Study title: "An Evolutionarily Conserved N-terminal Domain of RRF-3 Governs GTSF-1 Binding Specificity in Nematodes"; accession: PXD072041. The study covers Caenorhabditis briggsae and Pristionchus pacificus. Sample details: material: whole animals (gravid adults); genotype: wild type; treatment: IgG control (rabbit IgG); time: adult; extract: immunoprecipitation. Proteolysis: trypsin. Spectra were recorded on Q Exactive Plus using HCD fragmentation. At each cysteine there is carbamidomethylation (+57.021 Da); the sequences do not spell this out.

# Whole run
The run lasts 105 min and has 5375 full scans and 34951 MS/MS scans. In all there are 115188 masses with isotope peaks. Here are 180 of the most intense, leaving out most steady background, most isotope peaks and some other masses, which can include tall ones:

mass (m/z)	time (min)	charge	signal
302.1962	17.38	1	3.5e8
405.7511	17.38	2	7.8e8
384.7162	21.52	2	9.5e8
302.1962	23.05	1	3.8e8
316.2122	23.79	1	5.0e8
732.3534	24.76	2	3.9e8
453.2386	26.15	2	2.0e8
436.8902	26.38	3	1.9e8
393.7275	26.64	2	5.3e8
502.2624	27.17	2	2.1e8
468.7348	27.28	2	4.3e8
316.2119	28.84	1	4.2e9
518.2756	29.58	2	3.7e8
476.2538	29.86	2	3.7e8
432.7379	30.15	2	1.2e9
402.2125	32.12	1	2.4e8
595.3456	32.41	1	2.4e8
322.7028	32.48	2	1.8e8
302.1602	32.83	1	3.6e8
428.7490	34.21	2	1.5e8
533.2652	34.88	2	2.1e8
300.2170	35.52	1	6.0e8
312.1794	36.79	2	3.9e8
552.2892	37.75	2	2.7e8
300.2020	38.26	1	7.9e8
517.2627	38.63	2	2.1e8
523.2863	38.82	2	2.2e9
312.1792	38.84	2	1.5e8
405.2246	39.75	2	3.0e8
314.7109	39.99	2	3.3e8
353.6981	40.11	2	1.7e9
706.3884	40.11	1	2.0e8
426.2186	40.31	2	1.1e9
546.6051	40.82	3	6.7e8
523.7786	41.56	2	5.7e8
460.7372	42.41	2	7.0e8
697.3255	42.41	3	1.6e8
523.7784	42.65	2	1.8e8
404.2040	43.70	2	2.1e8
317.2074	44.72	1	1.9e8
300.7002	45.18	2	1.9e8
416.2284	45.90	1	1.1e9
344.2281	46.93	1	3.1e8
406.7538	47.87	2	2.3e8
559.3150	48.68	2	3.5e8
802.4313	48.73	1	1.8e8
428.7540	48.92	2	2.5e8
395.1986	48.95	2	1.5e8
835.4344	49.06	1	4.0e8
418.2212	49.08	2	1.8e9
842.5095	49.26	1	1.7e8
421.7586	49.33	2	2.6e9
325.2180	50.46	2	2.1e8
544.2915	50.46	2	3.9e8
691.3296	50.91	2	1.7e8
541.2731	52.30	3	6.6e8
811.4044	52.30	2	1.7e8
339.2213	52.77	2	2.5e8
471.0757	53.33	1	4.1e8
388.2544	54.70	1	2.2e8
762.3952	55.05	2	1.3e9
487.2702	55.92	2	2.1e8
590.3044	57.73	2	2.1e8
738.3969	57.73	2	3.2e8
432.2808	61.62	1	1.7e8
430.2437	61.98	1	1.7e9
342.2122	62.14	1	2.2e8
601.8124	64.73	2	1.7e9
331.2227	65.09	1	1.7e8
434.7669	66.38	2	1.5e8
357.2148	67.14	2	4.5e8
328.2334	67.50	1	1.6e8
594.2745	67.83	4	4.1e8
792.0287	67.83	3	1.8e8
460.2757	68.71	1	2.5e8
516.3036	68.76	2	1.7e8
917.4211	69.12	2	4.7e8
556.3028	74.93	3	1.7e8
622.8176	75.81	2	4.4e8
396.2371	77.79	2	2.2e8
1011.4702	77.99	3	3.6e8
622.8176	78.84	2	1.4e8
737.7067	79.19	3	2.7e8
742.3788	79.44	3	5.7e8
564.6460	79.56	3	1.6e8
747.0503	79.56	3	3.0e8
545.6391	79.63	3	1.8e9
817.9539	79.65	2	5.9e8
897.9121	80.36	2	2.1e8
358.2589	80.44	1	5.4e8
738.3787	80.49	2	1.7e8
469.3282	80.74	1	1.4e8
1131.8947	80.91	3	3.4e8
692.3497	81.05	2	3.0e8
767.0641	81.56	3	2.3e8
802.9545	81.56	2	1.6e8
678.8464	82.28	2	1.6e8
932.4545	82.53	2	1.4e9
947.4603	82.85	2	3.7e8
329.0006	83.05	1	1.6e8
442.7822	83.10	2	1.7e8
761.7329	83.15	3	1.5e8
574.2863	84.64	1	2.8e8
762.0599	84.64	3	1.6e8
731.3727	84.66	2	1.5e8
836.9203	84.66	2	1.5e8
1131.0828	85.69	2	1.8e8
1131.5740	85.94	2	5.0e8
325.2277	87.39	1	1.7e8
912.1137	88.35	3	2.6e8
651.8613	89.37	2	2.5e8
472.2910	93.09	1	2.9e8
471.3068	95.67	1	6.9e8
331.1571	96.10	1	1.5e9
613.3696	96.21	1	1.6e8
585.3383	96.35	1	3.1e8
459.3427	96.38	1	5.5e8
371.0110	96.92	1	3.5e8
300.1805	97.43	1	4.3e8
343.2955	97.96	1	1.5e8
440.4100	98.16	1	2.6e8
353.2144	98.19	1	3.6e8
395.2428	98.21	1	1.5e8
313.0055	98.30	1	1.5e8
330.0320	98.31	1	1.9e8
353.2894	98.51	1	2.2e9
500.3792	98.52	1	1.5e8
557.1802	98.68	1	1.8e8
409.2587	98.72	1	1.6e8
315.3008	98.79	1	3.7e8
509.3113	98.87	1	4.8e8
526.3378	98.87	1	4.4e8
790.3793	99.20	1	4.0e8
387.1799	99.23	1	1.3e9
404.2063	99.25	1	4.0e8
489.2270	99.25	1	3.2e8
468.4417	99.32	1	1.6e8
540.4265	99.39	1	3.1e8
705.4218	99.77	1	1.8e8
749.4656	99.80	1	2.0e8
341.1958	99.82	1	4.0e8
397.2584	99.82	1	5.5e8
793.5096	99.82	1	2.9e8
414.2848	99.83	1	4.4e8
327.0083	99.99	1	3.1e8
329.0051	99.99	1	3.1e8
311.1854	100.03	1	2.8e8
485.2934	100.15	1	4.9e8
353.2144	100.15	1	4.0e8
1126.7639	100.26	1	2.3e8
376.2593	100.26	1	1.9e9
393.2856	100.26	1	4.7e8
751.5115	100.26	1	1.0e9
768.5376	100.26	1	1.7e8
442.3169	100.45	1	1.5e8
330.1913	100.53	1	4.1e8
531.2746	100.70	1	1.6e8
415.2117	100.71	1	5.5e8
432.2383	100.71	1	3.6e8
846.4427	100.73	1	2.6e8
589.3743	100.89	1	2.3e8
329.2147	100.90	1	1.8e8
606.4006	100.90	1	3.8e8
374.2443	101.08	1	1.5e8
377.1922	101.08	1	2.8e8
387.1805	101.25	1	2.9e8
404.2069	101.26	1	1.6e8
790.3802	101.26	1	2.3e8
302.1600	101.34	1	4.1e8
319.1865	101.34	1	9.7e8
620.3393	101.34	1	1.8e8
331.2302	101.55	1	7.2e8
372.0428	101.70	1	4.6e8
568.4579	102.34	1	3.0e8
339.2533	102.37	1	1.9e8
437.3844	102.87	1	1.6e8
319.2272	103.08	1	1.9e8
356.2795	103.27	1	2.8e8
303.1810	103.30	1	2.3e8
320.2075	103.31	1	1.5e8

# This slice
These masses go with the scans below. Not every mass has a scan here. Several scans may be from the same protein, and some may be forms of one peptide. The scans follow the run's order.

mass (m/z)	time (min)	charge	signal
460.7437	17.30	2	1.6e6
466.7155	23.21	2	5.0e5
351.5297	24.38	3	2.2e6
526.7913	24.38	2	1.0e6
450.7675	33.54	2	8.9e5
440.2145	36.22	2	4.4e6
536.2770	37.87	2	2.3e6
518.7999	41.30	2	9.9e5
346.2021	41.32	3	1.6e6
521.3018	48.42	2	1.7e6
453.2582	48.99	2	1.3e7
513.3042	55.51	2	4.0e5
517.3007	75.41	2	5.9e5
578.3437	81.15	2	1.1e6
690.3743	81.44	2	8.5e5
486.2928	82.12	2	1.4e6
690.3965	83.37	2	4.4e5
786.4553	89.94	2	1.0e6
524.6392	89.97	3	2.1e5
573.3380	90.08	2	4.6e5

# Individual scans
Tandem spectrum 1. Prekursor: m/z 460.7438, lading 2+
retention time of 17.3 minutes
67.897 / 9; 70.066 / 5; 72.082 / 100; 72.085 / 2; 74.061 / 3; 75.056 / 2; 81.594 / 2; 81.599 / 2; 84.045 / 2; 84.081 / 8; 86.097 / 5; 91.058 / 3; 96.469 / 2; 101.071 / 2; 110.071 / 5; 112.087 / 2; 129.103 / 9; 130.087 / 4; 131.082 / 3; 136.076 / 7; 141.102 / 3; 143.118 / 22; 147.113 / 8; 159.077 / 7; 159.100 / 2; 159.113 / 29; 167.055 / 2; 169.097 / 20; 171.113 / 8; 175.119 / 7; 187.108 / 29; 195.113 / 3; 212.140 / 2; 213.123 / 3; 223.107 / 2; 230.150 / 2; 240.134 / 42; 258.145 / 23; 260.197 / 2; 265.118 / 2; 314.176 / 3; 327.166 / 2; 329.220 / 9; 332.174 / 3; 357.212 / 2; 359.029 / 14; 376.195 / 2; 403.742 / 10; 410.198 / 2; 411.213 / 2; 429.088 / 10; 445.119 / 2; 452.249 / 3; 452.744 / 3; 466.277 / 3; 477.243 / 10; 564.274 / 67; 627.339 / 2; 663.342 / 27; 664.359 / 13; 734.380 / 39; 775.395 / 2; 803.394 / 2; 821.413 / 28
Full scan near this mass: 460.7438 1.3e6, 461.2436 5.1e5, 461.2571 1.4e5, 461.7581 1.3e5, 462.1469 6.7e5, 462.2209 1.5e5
Marked peaks:
72.082 → imm(V)
564.274 → y5
240.134 → b3-H2O
734.380 → y7
159.113 → a2
187.108 → b2
821.413 → y8
663.342 → y6
258.145 → b3
143.118 → internal AV-CO
169.097 → b2-H2O
477.243 → y4
329.220 → a4
171.113 → internal AV
175.119 → y1
159.077 → internal SA
332.174 → y6²⁺
74.061 → imm(T)
131.082 → internal SA-CO
803.394 → y8-H2O
376.195 → y3
357.212 → b4
230.150 → a3
112.087 → imm(R-NH3)
411.213 → y8²⁺
Likeliest peptide: VSAVSTNSR [0.99]
From: Uncharacterized protein (WBGene00094842, A0A2A6CR72, Pristionchus pacificus)

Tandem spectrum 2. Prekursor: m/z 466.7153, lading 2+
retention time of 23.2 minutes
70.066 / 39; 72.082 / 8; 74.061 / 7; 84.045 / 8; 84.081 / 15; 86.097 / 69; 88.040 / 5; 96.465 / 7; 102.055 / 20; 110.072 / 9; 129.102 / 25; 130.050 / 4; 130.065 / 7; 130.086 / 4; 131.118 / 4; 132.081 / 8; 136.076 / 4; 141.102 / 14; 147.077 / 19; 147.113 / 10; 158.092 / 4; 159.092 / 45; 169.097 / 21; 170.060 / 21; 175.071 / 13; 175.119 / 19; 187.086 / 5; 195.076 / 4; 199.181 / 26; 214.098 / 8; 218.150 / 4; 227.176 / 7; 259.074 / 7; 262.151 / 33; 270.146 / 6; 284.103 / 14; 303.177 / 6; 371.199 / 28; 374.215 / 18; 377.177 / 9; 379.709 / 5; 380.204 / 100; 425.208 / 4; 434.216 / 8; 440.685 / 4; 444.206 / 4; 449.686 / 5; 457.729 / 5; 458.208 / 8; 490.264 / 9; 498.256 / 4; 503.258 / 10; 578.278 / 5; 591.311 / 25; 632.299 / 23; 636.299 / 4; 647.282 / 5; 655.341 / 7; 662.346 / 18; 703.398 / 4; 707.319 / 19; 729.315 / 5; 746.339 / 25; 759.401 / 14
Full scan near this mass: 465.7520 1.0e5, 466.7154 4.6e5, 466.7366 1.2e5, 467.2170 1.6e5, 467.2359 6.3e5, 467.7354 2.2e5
Marked peaks:
159.092 → imm(W)
746.339 → y6
632.299 → y5
102.055 → imm(E)
175.119 → y1
374.215 → y3
284.103 → b2-NH3
503.258 → y4
458.208 → precursor-NH3²⁺
84.045 → imm(E-H2O)
303.177 → y2
729.315 → y6-NH3
158.092 → y1-NH3
Likeliest peptide: WNEEAQR [0.99]
From: Uncharacterized protein (WBGene00094842, A0A2A6CR72, Pristionchus pacificus)

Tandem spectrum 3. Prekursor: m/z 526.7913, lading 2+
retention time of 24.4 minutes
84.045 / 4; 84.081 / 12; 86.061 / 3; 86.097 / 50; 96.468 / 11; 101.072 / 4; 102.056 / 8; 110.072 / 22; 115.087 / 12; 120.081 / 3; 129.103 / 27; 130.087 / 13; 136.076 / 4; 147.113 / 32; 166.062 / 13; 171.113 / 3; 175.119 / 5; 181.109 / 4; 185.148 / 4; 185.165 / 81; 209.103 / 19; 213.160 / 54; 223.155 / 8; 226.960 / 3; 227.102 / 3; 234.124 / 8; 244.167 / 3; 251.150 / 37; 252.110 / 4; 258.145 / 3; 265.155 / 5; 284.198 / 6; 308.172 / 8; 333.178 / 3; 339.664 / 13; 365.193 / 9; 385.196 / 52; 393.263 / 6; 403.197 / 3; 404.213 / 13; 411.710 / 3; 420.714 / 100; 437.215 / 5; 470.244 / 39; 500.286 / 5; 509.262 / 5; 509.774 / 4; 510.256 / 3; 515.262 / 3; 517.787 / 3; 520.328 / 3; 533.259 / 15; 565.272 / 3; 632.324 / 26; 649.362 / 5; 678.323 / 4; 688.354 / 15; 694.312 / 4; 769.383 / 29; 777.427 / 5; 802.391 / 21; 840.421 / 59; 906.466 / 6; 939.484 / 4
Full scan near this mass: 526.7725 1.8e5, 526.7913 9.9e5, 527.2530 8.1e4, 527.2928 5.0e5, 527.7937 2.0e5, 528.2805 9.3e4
Marked peaks:
420.714 → y8²⁺
185.165 → a2
840.421 → y8
213.160 → b2
385.196 → y7²⁺
86.097 → imm(L/I)
470.244 → y9²⁺
147.113 → y1
769.383 → y7
129.103 → y1-H2O
632.324 → y6
110.072 → imm(H)
209.103 → internal AH
533.259 → y5
130.087 → y1-NH3
404.213 → y4
84.081 → imm(K-NH3)
102.056 → imm(E)
308.172 → internal VAH
284.198 → b3
906.466 → b9
437.215 → internal AHVE
649.362 → b6
777.427 → b8
181.109 → internal AH-CO
84.045 → imm(E-H2O)
939.484 → y9
258.145 → y2-H2O
520.328 → b5
411.710 → y8-H2O²⁺
517.787 → precursor-H2O²⁺
171.113 → internal VA
333.178 → y3
Likeliest peptide: LVAHVEAGEK [0.99]
From: Glucose-6-phosphate isomerase (WBGene00112519, A0A2A6CCS4, Pristionchus pacificus)

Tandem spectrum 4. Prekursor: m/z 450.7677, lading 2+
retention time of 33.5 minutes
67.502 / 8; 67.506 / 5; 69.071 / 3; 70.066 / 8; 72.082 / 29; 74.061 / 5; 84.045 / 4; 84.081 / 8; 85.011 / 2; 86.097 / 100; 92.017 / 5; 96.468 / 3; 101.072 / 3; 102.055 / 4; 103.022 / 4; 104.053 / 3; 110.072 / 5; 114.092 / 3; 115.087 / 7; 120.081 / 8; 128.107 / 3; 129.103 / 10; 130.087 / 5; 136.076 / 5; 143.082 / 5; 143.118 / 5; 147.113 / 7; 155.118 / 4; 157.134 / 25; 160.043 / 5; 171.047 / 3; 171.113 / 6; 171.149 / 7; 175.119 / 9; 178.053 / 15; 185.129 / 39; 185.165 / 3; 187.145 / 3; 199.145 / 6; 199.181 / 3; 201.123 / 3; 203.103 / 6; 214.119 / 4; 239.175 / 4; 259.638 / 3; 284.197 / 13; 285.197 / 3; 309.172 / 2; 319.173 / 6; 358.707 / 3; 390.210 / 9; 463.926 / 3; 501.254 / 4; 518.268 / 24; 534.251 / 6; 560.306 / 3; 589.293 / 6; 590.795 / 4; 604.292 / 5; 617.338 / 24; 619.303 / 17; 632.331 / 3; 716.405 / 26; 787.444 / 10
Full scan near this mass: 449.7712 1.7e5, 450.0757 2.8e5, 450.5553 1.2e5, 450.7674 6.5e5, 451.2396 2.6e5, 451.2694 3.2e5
Marked peaks:
86.097 → imm(L/I)
185.129 → b2
72.082 → imm(V)
716.405 → y7
157.134 → a2
518.268 → y5
617.338 → y6
284.197 → b3
787.444 → y8
175.119 → y1
390.210 → y4
171.149 → internal VV-CO
199.145 → internal VV
171.113 → internal AV
319.173 → y3
143.118 → internal AV-CO
84.045 → imm(Q-NH3)
358.707 → y7²⁺
259.638 → y5²⁺
101.072 → imm(Q)
309.172 → y6²⁺
Likeliest peptide: IAVVQAGSR [0.99]
From: Nit-1 (WBGene00109544, A0A454Y5W2, Pristionchus pacificus)

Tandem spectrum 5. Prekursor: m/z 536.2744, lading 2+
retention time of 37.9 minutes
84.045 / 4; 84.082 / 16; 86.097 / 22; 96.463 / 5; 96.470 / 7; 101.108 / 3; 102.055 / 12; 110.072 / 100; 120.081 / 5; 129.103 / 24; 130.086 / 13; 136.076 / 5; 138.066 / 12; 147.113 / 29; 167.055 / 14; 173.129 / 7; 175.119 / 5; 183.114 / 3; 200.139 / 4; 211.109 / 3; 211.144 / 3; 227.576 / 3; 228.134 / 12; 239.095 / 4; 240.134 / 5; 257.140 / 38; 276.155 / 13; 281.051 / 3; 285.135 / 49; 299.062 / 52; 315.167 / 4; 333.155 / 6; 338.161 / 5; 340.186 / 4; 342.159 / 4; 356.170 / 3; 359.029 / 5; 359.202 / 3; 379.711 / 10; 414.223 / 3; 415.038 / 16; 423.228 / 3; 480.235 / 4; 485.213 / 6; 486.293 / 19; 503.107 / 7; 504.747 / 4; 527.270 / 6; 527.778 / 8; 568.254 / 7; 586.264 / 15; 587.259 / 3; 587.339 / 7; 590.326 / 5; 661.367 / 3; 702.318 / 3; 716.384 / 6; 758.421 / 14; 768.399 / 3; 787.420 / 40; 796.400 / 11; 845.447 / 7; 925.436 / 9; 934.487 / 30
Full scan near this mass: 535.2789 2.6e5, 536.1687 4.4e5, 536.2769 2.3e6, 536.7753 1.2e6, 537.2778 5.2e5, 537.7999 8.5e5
Marked peaks:
110.072 → imm(H)
285.135 → b2
787.420 → y7
257.140 → a2
934.487 → y8
147.113 → y1
129.103 → y1-H2O
86.097 → imm(L/I)
486.293 → y4
84.082 → imm(K-NH3)
586.264 → b5
130.086 → y1-NH3
276.155 → y2
102.055 → imm(E)
796.400 → b7
925.436 → b8
587.339 → y5
568.254 → b5-H2O
527.270 → precursor-H2O²⁺
716.384 → y6
333.155 → b6-H2O²⁺
485.213 → b4
120.081 → imm(F)
338.161 → b3-H2O
340.186 → internal PLE
342.159 → b6²⁺
84.045 → imm(E-H2O)
211.144 → internal PL
356.170 → b3
101.108 → imm(K)
768.399 → a7
Likeliest peptide: HFAETPLEK [0.90]
From: Glucose-6-phosphate isomerase (WBGene00112519, A0A2A6CCS4, Pristionchus pacificus)

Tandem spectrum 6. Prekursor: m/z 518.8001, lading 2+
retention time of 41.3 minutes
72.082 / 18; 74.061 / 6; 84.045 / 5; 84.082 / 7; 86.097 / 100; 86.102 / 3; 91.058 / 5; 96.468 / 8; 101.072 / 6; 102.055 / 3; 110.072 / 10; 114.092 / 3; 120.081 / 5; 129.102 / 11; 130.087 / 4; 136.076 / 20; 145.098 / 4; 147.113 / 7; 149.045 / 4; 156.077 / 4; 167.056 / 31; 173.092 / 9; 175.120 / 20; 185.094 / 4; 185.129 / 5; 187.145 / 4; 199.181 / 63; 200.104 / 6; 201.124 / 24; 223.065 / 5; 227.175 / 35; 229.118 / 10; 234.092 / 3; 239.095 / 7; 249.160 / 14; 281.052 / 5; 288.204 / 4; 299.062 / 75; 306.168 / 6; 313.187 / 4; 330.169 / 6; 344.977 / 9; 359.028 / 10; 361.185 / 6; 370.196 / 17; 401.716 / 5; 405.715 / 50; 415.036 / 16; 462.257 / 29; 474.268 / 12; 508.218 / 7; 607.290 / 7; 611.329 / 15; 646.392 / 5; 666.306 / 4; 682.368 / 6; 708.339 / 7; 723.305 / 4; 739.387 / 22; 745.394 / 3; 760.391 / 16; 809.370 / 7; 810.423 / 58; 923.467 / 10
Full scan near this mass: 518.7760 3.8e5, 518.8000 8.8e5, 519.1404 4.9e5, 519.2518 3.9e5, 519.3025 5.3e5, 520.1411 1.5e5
Marked peaks:
86.097 → imm(L/I)
199.181 → a2
810.423 → y8
405.715 → y8²⁺
227.175 → b2
462.257 → y9²⁺
739.387 → y7
175.120 → y1
370.196 → y7²⁺
611.329 → y5
474.268 → y4
110.072 → imm(H)
361.185 → y3
306.168 → y5²⁺
200.104 → internal AGA
682.368 → y6
185.129 → internal LA
313.187 → internal LAGA
Likeliest peptide: LLAGAHLADR [0.99]
From: Glucose-6-phosphate isomerase (WBGene00112519, A0A2A6CCS4, Pristionchus pacificus)

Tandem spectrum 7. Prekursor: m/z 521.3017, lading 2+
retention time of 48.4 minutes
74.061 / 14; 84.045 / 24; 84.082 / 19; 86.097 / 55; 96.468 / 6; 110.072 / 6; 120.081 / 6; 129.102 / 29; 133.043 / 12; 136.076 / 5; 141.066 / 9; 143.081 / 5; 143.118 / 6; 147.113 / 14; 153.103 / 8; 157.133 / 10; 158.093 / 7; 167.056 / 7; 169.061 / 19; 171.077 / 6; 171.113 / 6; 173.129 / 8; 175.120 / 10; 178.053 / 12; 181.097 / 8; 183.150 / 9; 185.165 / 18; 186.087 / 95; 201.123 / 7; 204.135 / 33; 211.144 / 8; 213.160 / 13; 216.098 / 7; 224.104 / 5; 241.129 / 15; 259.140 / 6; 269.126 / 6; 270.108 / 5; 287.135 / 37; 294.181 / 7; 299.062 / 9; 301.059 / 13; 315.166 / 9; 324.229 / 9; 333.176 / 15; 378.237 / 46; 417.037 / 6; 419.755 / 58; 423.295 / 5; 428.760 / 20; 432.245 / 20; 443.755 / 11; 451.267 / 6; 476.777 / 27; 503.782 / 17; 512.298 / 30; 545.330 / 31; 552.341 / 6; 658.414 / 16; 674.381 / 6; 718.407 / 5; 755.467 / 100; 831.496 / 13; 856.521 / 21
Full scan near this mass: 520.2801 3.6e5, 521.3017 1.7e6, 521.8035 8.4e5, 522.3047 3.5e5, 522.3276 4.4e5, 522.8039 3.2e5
Marked peaks:
755.467 → y7
186.087 → b2
419.755 → y8-H2O²⁺
86.097 → imm(L/I)
378.237 → y7²⁺
287.135 → b3
204.135 → y2
545.330 → y5
512.298 → precursor-H2O²⁺
129.102 → y1-H2O
476.777 → y9-H2O²⁺
84.045 → imm(E-H2O)
856.521 → y8
428.760 → y8²⁺
432.245 → y4
169.061 → b2-NH3
84.082 → imm(K-NH3)
185.165 → internal LV-CO
658.414 → y6
333.176 → y3
74.061 → imm(T)
147.113 → y1
213.160 → internal LV
315.166 → y3-H2O
324.229 → internal PIL
183.150 → internal PI-CO
211.144 → internal PI
158.093 → a2
216.098 → internal NT
269.126 → b3-H2O
259.140 → a3
552.341 → internal PILVE
270.108 → b3-NH3
423.295 → internal PILV
Likeliest peptide: ANTPILVEGK [0.99]
From: Glucose-6-phosphate isomerase (WBGene00112519, A0A2A6CCS4, Pristionchus pacificus)

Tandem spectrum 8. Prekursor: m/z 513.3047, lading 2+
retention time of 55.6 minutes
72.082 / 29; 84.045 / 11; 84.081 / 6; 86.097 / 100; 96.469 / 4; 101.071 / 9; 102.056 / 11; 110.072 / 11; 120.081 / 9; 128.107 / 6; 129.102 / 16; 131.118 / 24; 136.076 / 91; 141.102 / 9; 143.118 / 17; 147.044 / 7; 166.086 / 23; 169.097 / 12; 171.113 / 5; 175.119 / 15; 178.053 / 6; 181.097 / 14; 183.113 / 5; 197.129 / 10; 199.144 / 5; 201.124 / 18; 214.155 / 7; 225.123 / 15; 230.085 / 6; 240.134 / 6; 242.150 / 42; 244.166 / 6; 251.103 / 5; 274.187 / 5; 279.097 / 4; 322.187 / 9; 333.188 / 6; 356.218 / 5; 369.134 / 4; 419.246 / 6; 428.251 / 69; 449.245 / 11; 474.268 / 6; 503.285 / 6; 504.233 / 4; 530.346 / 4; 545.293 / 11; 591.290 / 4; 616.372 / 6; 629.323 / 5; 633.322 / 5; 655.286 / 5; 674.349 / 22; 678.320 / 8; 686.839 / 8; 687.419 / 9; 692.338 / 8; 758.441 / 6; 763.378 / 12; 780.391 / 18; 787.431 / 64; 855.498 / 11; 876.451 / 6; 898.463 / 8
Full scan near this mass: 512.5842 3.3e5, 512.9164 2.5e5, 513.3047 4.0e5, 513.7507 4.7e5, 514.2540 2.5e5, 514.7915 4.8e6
Marked peaks:
86.097 → imm(L/I)
428.251 → y9²⁺
143.118 → a2
129.102 → y1-H2O
855.498 → y9
758.441 → y8
503.285 → y5
616.372 → y6
240.134 → internal PAA
244.166 → y2
84.081 → imm(K-NH3)
419.246 → y9-H2O²⁺
171.113 → b2
Likeliest peptide: GLPAAITASPK [0.98]
From: Unc-78 (WBGene00280701, A0A454Y7G1, Pristionchus pacificus)

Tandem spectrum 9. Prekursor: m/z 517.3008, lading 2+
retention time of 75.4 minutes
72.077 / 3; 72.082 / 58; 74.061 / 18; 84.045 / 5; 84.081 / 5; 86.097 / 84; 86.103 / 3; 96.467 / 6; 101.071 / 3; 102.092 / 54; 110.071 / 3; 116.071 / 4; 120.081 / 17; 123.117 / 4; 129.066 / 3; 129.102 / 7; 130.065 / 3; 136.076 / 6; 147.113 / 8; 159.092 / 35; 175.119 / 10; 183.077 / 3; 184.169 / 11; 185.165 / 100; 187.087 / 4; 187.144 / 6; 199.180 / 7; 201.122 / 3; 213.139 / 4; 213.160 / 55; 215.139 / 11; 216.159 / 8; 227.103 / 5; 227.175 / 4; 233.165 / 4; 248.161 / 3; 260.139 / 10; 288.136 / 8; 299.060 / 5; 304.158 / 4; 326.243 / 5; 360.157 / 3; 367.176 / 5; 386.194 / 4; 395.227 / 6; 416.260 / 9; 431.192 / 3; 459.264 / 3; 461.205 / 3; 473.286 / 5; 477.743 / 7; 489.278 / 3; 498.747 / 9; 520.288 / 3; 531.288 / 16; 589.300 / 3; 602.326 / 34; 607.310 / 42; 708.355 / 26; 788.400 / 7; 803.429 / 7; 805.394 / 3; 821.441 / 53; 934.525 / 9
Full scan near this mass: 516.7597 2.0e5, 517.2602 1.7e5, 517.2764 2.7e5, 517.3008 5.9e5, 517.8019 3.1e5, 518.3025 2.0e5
Marked peaks:
185.165 → a2
86.097 → imm(L/I)
72.082 → imm(V)
213.160 → b2
821.441 → y7
607.310 → y5
708.355 → y6
74.061 → imm(T)
120.081 → imm(F)
215.139 → internal LT
934.525 → y8
147.113 → y1
803.429 → y7-H2O
129.102 → y1-H2O
199.180 → internal LL-CO
395.227 → y3
187.144 → internal LT-CO
84.081 → imm(K-NH3)
326.243 → b3
227.175 → internal LL
304.158 → y5²⁺
461.205 → internal TPDF
589.300 → y5-H2O
360.157 → internal PDF
248.161 → y2
Likeliest peptide: VLLTPDFTK [0.99]
From: Nit-1 (WBGene00109544, A0A454Y5W2, Pristionchus pacificus)

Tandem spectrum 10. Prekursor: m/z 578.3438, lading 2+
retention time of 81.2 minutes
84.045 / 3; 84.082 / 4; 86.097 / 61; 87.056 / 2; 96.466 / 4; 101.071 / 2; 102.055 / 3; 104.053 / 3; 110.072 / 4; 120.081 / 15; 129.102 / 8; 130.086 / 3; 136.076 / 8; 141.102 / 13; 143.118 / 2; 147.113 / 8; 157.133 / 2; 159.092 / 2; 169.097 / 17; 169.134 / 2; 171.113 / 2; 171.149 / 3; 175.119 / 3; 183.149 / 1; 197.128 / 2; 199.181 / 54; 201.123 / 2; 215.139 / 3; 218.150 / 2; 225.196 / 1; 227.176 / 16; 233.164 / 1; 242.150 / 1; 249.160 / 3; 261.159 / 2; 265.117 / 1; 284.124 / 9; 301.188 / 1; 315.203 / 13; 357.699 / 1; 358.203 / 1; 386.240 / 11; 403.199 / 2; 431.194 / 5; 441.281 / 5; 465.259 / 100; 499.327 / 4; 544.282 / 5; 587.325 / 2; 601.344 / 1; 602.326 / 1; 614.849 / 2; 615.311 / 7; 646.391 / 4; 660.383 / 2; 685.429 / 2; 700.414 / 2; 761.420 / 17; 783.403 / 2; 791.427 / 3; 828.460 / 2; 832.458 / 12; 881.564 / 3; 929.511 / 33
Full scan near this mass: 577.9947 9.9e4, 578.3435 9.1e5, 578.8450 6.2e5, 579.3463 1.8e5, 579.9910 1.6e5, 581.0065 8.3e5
Marked peaks:
465.259 → y9²⁺
86.097 → imm(L/I)
199.181 → a2
929.511 → y9
761.420 → y7
169.097 → internal PA
227.176 → b2
120.081 → imm(F)
141.102 → internal PA-CO
315.203 → y3
832.458 → y8
386.240 → y4
284.124 → internal PAD
129.102 → y1-H2O
147.113 → y1
615.311 → internal PADFIA
431.194 → internal PADF
499.327 → y5
84.082 → imm(K-NH3)
646.391 → y6
130.086 → y1-NH3
201.123 → y2-NH3
261.159 → internal FI
218.150 → y2
233.164 → internal FI-CO
Likeliest peptide: LIPADFIAPAK [0.99]
From: Glucose-6-phosphate isomerase (WBGene00112519, A0A2A6CCS4, Pristionchus pacificus)

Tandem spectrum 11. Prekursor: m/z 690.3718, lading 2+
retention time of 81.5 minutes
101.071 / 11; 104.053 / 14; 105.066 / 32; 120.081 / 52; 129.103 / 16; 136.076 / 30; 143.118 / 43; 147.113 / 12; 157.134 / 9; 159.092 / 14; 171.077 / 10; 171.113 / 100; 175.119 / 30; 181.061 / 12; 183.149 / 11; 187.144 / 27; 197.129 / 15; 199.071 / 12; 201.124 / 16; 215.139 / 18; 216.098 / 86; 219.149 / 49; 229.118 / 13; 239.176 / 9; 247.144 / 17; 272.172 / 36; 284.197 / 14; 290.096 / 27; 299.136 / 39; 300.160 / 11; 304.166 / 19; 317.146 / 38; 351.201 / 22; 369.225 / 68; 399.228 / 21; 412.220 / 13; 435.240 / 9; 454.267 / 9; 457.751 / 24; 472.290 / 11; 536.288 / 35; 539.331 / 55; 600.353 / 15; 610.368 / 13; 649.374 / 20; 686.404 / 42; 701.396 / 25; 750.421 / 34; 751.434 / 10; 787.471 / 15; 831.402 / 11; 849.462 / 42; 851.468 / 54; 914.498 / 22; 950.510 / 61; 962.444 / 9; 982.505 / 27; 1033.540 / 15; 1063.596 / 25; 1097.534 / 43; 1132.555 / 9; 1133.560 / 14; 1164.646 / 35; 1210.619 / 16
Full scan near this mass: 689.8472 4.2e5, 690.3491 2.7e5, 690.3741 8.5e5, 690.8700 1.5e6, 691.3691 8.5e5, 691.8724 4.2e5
Marked peaks:
216.098 → b2
950.510 → y8
539.331 → y5
120.081 → imm(F)
686.404 → y6
849.462 → y7
299.136 → b3-H2O
317.146 → b3
272.172 → y2
1164.646 → y10
136.076 → imm(Y)
175.119 → y1
1063.596 → y9
412.220 → b4-H2O
199.071 → b2-NH3
101.071 → imm(Q)
Likeliest peptide: SQTLTYFPGIPR [0.99]
From: Uncharacterized protein (WBGene00094842, A0A2A6CR72, Pristionchus pacificus)

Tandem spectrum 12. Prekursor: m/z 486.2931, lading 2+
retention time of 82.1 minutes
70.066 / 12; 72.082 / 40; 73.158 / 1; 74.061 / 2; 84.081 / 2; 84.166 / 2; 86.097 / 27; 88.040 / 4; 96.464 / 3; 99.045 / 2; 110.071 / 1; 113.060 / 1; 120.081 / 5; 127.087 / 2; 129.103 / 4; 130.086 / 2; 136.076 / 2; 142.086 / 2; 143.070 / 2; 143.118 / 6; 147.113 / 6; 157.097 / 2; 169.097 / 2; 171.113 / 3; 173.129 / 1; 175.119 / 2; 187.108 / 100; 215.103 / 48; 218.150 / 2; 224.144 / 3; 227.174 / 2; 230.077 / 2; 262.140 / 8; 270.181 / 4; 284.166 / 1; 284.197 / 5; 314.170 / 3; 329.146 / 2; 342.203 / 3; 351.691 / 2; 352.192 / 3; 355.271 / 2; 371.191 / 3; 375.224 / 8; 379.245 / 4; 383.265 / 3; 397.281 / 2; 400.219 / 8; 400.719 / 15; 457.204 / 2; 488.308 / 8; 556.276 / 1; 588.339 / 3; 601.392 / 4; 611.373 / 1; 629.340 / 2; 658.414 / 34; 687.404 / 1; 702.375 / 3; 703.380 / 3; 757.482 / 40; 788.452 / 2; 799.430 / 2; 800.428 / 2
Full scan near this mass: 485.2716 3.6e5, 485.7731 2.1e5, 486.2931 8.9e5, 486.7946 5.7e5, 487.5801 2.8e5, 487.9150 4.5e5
Marked peaks:
187.108 → a2
215.103 → b2
72.082 → imm(V)
757.482 → y7
658.414 → y6
86.097 → imm(L/I)
262.140 → y2
488.308 → y4
375.224 → y3
143.118 → internal GI-CO
147.113 → y1
284.197 → internal GII
129.103 → y1-H2O
379.245 → y7²⁺
270.181 → internal VGI
601.392 → y5
88.040 → a1
383.265 → internal VGII
171.113 → internal GI
371.191 → b4
314.170 → b3
342.203 → internal ILD
157.097 → internal VG
397.281 → internal GIIL
130.086 → y1-NH3
227.174 → internal II
84.081 → imm(K-NH3)
Likeliest peptide: DVVGIILDK [0.99]
From: Uncharacterized protein (WBGene00094842, A0A2A6CR72, Pristionchus pacificus)

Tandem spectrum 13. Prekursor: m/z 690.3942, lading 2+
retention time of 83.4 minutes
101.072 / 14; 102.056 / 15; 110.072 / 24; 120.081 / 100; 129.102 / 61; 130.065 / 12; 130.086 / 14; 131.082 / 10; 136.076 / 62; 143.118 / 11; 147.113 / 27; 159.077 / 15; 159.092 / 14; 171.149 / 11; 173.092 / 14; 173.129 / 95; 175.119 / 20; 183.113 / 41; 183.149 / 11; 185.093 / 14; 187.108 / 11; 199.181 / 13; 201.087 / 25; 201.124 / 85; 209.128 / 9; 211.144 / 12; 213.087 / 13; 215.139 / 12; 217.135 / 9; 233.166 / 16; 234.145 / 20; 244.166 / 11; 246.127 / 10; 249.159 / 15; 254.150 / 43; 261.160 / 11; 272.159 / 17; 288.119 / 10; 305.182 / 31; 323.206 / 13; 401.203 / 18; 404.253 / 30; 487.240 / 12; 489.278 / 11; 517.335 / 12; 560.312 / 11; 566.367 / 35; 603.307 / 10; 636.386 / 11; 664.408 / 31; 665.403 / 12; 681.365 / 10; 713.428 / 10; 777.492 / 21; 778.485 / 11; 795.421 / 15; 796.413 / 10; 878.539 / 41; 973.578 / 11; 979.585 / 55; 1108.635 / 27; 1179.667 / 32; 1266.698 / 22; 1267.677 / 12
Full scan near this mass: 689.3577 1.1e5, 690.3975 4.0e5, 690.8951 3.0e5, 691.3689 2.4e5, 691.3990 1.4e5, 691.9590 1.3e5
Marked peaks:
120.081 → imm(F)
173.129 → a2
201.124 → b2
129.102 → y1-H2O
979.585 → y9
254.150 → b3-H2O
878.539 → y8
183.113 → b2-H2O
1179.667 → y11
664.408 → y6
305.182 → y3
404.253 → y4
1108.635 → y10
147.113 → y1
201.087 → internal AE
1266.698 → y12
777.492 → y7
234.145 → y2
401.203 → b4
272.159 → b3
233.166 → internal LF-CO
159.077 → internal SA
102.056 → imm(E)
173.092 → internal AE-CO
130.086 → y1-NH3
215.139 → internal TL
517.335 → y5
261.160 → internal LF
244.166 → a3
603.307 → b6
288.119 → internal SAE
131.082 → internal SA-CO
Likeliest peptide: LSAETTLFIVASK [0.99]
From: Glucose-6-phosphate isomerase (WBGene00112519, A0A2A6CCS4, Pristionchus pacificus)

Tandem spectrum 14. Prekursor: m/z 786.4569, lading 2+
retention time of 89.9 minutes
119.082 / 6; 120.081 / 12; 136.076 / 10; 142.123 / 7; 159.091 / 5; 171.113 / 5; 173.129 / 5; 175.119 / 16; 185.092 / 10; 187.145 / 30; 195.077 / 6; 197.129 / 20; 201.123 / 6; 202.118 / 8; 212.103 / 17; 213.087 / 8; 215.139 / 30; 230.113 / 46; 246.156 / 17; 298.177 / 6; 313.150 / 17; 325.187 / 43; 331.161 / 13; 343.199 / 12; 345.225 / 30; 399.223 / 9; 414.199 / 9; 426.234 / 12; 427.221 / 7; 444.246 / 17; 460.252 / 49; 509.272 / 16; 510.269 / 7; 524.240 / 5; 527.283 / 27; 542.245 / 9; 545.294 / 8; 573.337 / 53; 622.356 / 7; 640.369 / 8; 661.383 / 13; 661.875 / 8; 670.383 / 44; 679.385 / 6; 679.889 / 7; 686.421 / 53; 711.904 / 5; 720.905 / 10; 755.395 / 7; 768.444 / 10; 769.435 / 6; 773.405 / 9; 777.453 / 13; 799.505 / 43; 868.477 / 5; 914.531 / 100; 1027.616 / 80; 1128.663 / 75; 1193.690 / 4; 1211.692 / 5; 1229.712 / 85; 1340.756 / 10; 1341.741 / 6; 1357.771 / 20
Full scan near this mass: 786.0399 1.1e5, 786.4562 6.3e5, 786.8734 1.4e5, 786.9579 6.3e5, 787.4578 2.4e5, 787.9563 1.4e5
Marked peaks:
914.531 → y8
1229.712 → y11
1027.616 → y9
1128.663 → y10
686.421 → y6
573.337 → y5
460.252 → y4
230.113 → internal TQ
670.383 → y12-H2O²⁺
799.505 → y7
325.187 → b3-H2O
345.225 → y3
187.145 → a2
215.139 → b2
527.283 → b5-H2O
1357.771 → y12
197.129 → b2-H2O
212.103 → internal TQ-H2O
246.156 → y2
444.246 → b4
313.150 → internal TQT-H2O
175.119 → y1
331.161 → internal TQT
777.453 → precursor-H2O²⁺
343.199 → b3
426.234 → b4-H2O
720.905 → y13-H2O²⁺
399.223 → internal IDVA
773.405 → b7
202.118 → internal TQ-CO
545.294 → b5
640.369 → b6-H2O
755.395 → b7-H2O
427.221 → b4-NH3
679.889 → y12²⁺ isotope
679.385 → y12²⁺
868.477 → b8-H2O
1211.692 → y11-H2O
171.113 → internal VA
Likeliest peptide: ITQTTLDLLIDVAR [0.99]
From: Glucose-6-phosphate isomerase (WBGene00112519, A0A2A6CCS4, Pristionchus pacificus)

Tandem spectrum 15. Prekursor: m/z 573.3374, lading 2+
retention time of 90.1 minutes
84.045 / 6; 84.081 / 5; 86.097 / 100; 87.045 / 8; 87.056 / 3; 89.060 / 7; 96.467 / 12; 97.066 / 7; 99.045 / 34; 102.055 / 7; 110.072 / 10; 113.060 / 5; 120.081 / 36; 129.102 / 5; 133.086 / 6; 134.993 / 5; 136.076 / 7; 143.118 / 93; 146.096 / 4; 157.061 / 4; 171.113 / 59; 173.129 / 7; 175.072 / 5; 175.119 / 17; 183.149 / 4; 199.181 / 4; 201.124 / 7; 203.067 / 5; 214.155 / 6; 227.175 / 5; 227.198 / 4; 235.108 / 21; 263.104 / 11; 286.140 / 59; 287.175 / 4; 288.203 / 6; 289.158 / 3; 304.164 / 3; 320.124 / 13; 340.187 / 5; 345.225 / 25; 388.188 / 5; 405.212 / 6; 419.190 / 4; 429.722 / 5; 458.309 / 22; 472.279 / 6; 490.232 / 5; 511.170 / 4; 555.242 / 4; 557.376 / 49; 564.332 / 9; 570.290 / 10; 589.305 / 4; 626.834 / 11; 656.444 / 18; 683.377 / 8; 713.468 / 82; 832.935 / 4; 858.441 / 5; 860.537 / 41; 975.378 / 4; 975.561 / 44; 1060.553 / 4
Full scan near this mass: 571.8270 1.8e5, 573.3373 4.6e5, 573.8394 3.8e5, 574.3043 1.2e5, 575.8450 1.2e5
Marked peaks:
86.097 → imm(L/I)
143.118 → a2
713.468 → y7
171.113 → b2
286.140 → b3
557.376 → y5
975.561 → y9
860.537 → y8
120.081 → imm(F)
345.225 → y3
458.309 → y4
235.108 → internal DF-CO
656.444 → y6
175.119 → y1
320.124 → internal DFG
263.104 → internal DF
564.332 → precursor-H2O²⁺
288.203 → y2
490.232 → b5
419.190 → internal DFGV
304.164 → internal FGV
Likeliest peptide: GLDFGVVLGLR [0.99]
From: Nit-1 (WBGene00109544, A0A454Y5W2, Pristionchus pacificus)

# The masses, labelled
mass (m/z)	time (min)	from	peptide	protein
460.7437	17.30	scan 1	VSAVSTNSR	Uncharacterized protein (A0A2A6CR72)
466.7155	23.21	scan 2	WNEEAQR	Uncharacterized protein (A0A2A6CR72)
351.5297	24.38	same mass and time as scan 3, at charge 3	LVAHVEAGEK	Glucose-6-phosphate isomerase (A0A2A6CCS4)
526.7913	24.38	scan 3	LVAHVEAGEK	Glucose-6-phosphate isomerase (A0A2A6CCS4)
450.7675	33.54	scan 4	IAVVQAGSR	Nit-1 (A0A454Y5W2)
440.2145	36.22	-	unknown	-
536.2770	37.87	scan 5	HFAETPLEK	Glucose-6-phosphate isomerase (A0A2A6CCS4)
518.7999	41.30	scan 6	LLAGAHLADR	Glucose-6-phosphate isomerase (A0A2A6CCS4)
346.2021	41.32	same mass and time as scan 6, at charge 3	LLAGAHLADR	Glucose-6-phosphate isomerase (A0A2A6CCS4)
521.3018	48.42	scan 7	ANTPILVEGK	Glucose-6-phosphate isomerase (A0A2A6CCS4)
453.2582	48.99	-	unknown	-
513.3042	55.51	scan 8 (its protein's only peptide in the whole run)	GLPAAITASPK	Unc-78 (A0A454Y7G1) (rests on one peptide)
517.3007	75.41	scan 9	VLLTPDFTK	Nit-1 (A0A454Y5W2)
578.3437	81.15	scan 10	LIPADFIAPAK	Glucose-6-phosphate isomerase (A0A2A6CCS4)
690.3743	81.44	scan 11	SQTLTYFPGIPR	Uncharacterized protein (A0A2A6CR72)
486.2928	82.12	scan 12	DVVGIILDK	Uncharacterized protein (A0A2A6CR72)
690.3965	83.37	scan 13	LSAETTLFIVASK	Glucose-6-phosphate isomerase (A0A2A6CCS4)
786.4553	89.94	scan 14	ITQTTLDLLIDVAR	Glucose-6-phosphate isomerase (A0A2A6CCS4)
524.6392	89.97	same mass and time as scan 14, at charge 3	ITQTTLDLLIDVAR	Glucose-6-phosphate isomerase (A0A2A6CCS4)
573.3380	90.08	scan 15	GLDFGVVLGLR	Nit-1 (A0A454Y5W2)

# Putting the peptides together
- Scans 1, 2, 11 and 12: 4 peptides of Uncharacterized protein (WBGene00094842, A0A2A6CR72, Pristionchus pacificus). These scans cover residues 156-164, 181-187 and 238-258 of its 297 residues.
- Scans 3, 5, 6, 7, 10, 13 and 14: 7 peptides of Glucose-6-phosphate isomerase (WBGene00112519, A0A2A6CCS4, Pristionchus pacificus). These scans cover residues 340-349, 388-401, 435-444, 526-538, 623-641 and 728-738 of its 1080 residues.
- Scans 4, 9 and 15: 3 peptides of Nit-1 (WBGene00109544, A0A454Y5W2, Pristionchus pacificus). These scans cover residues 4-12, 51-61 and 251-259 of its 307 residues.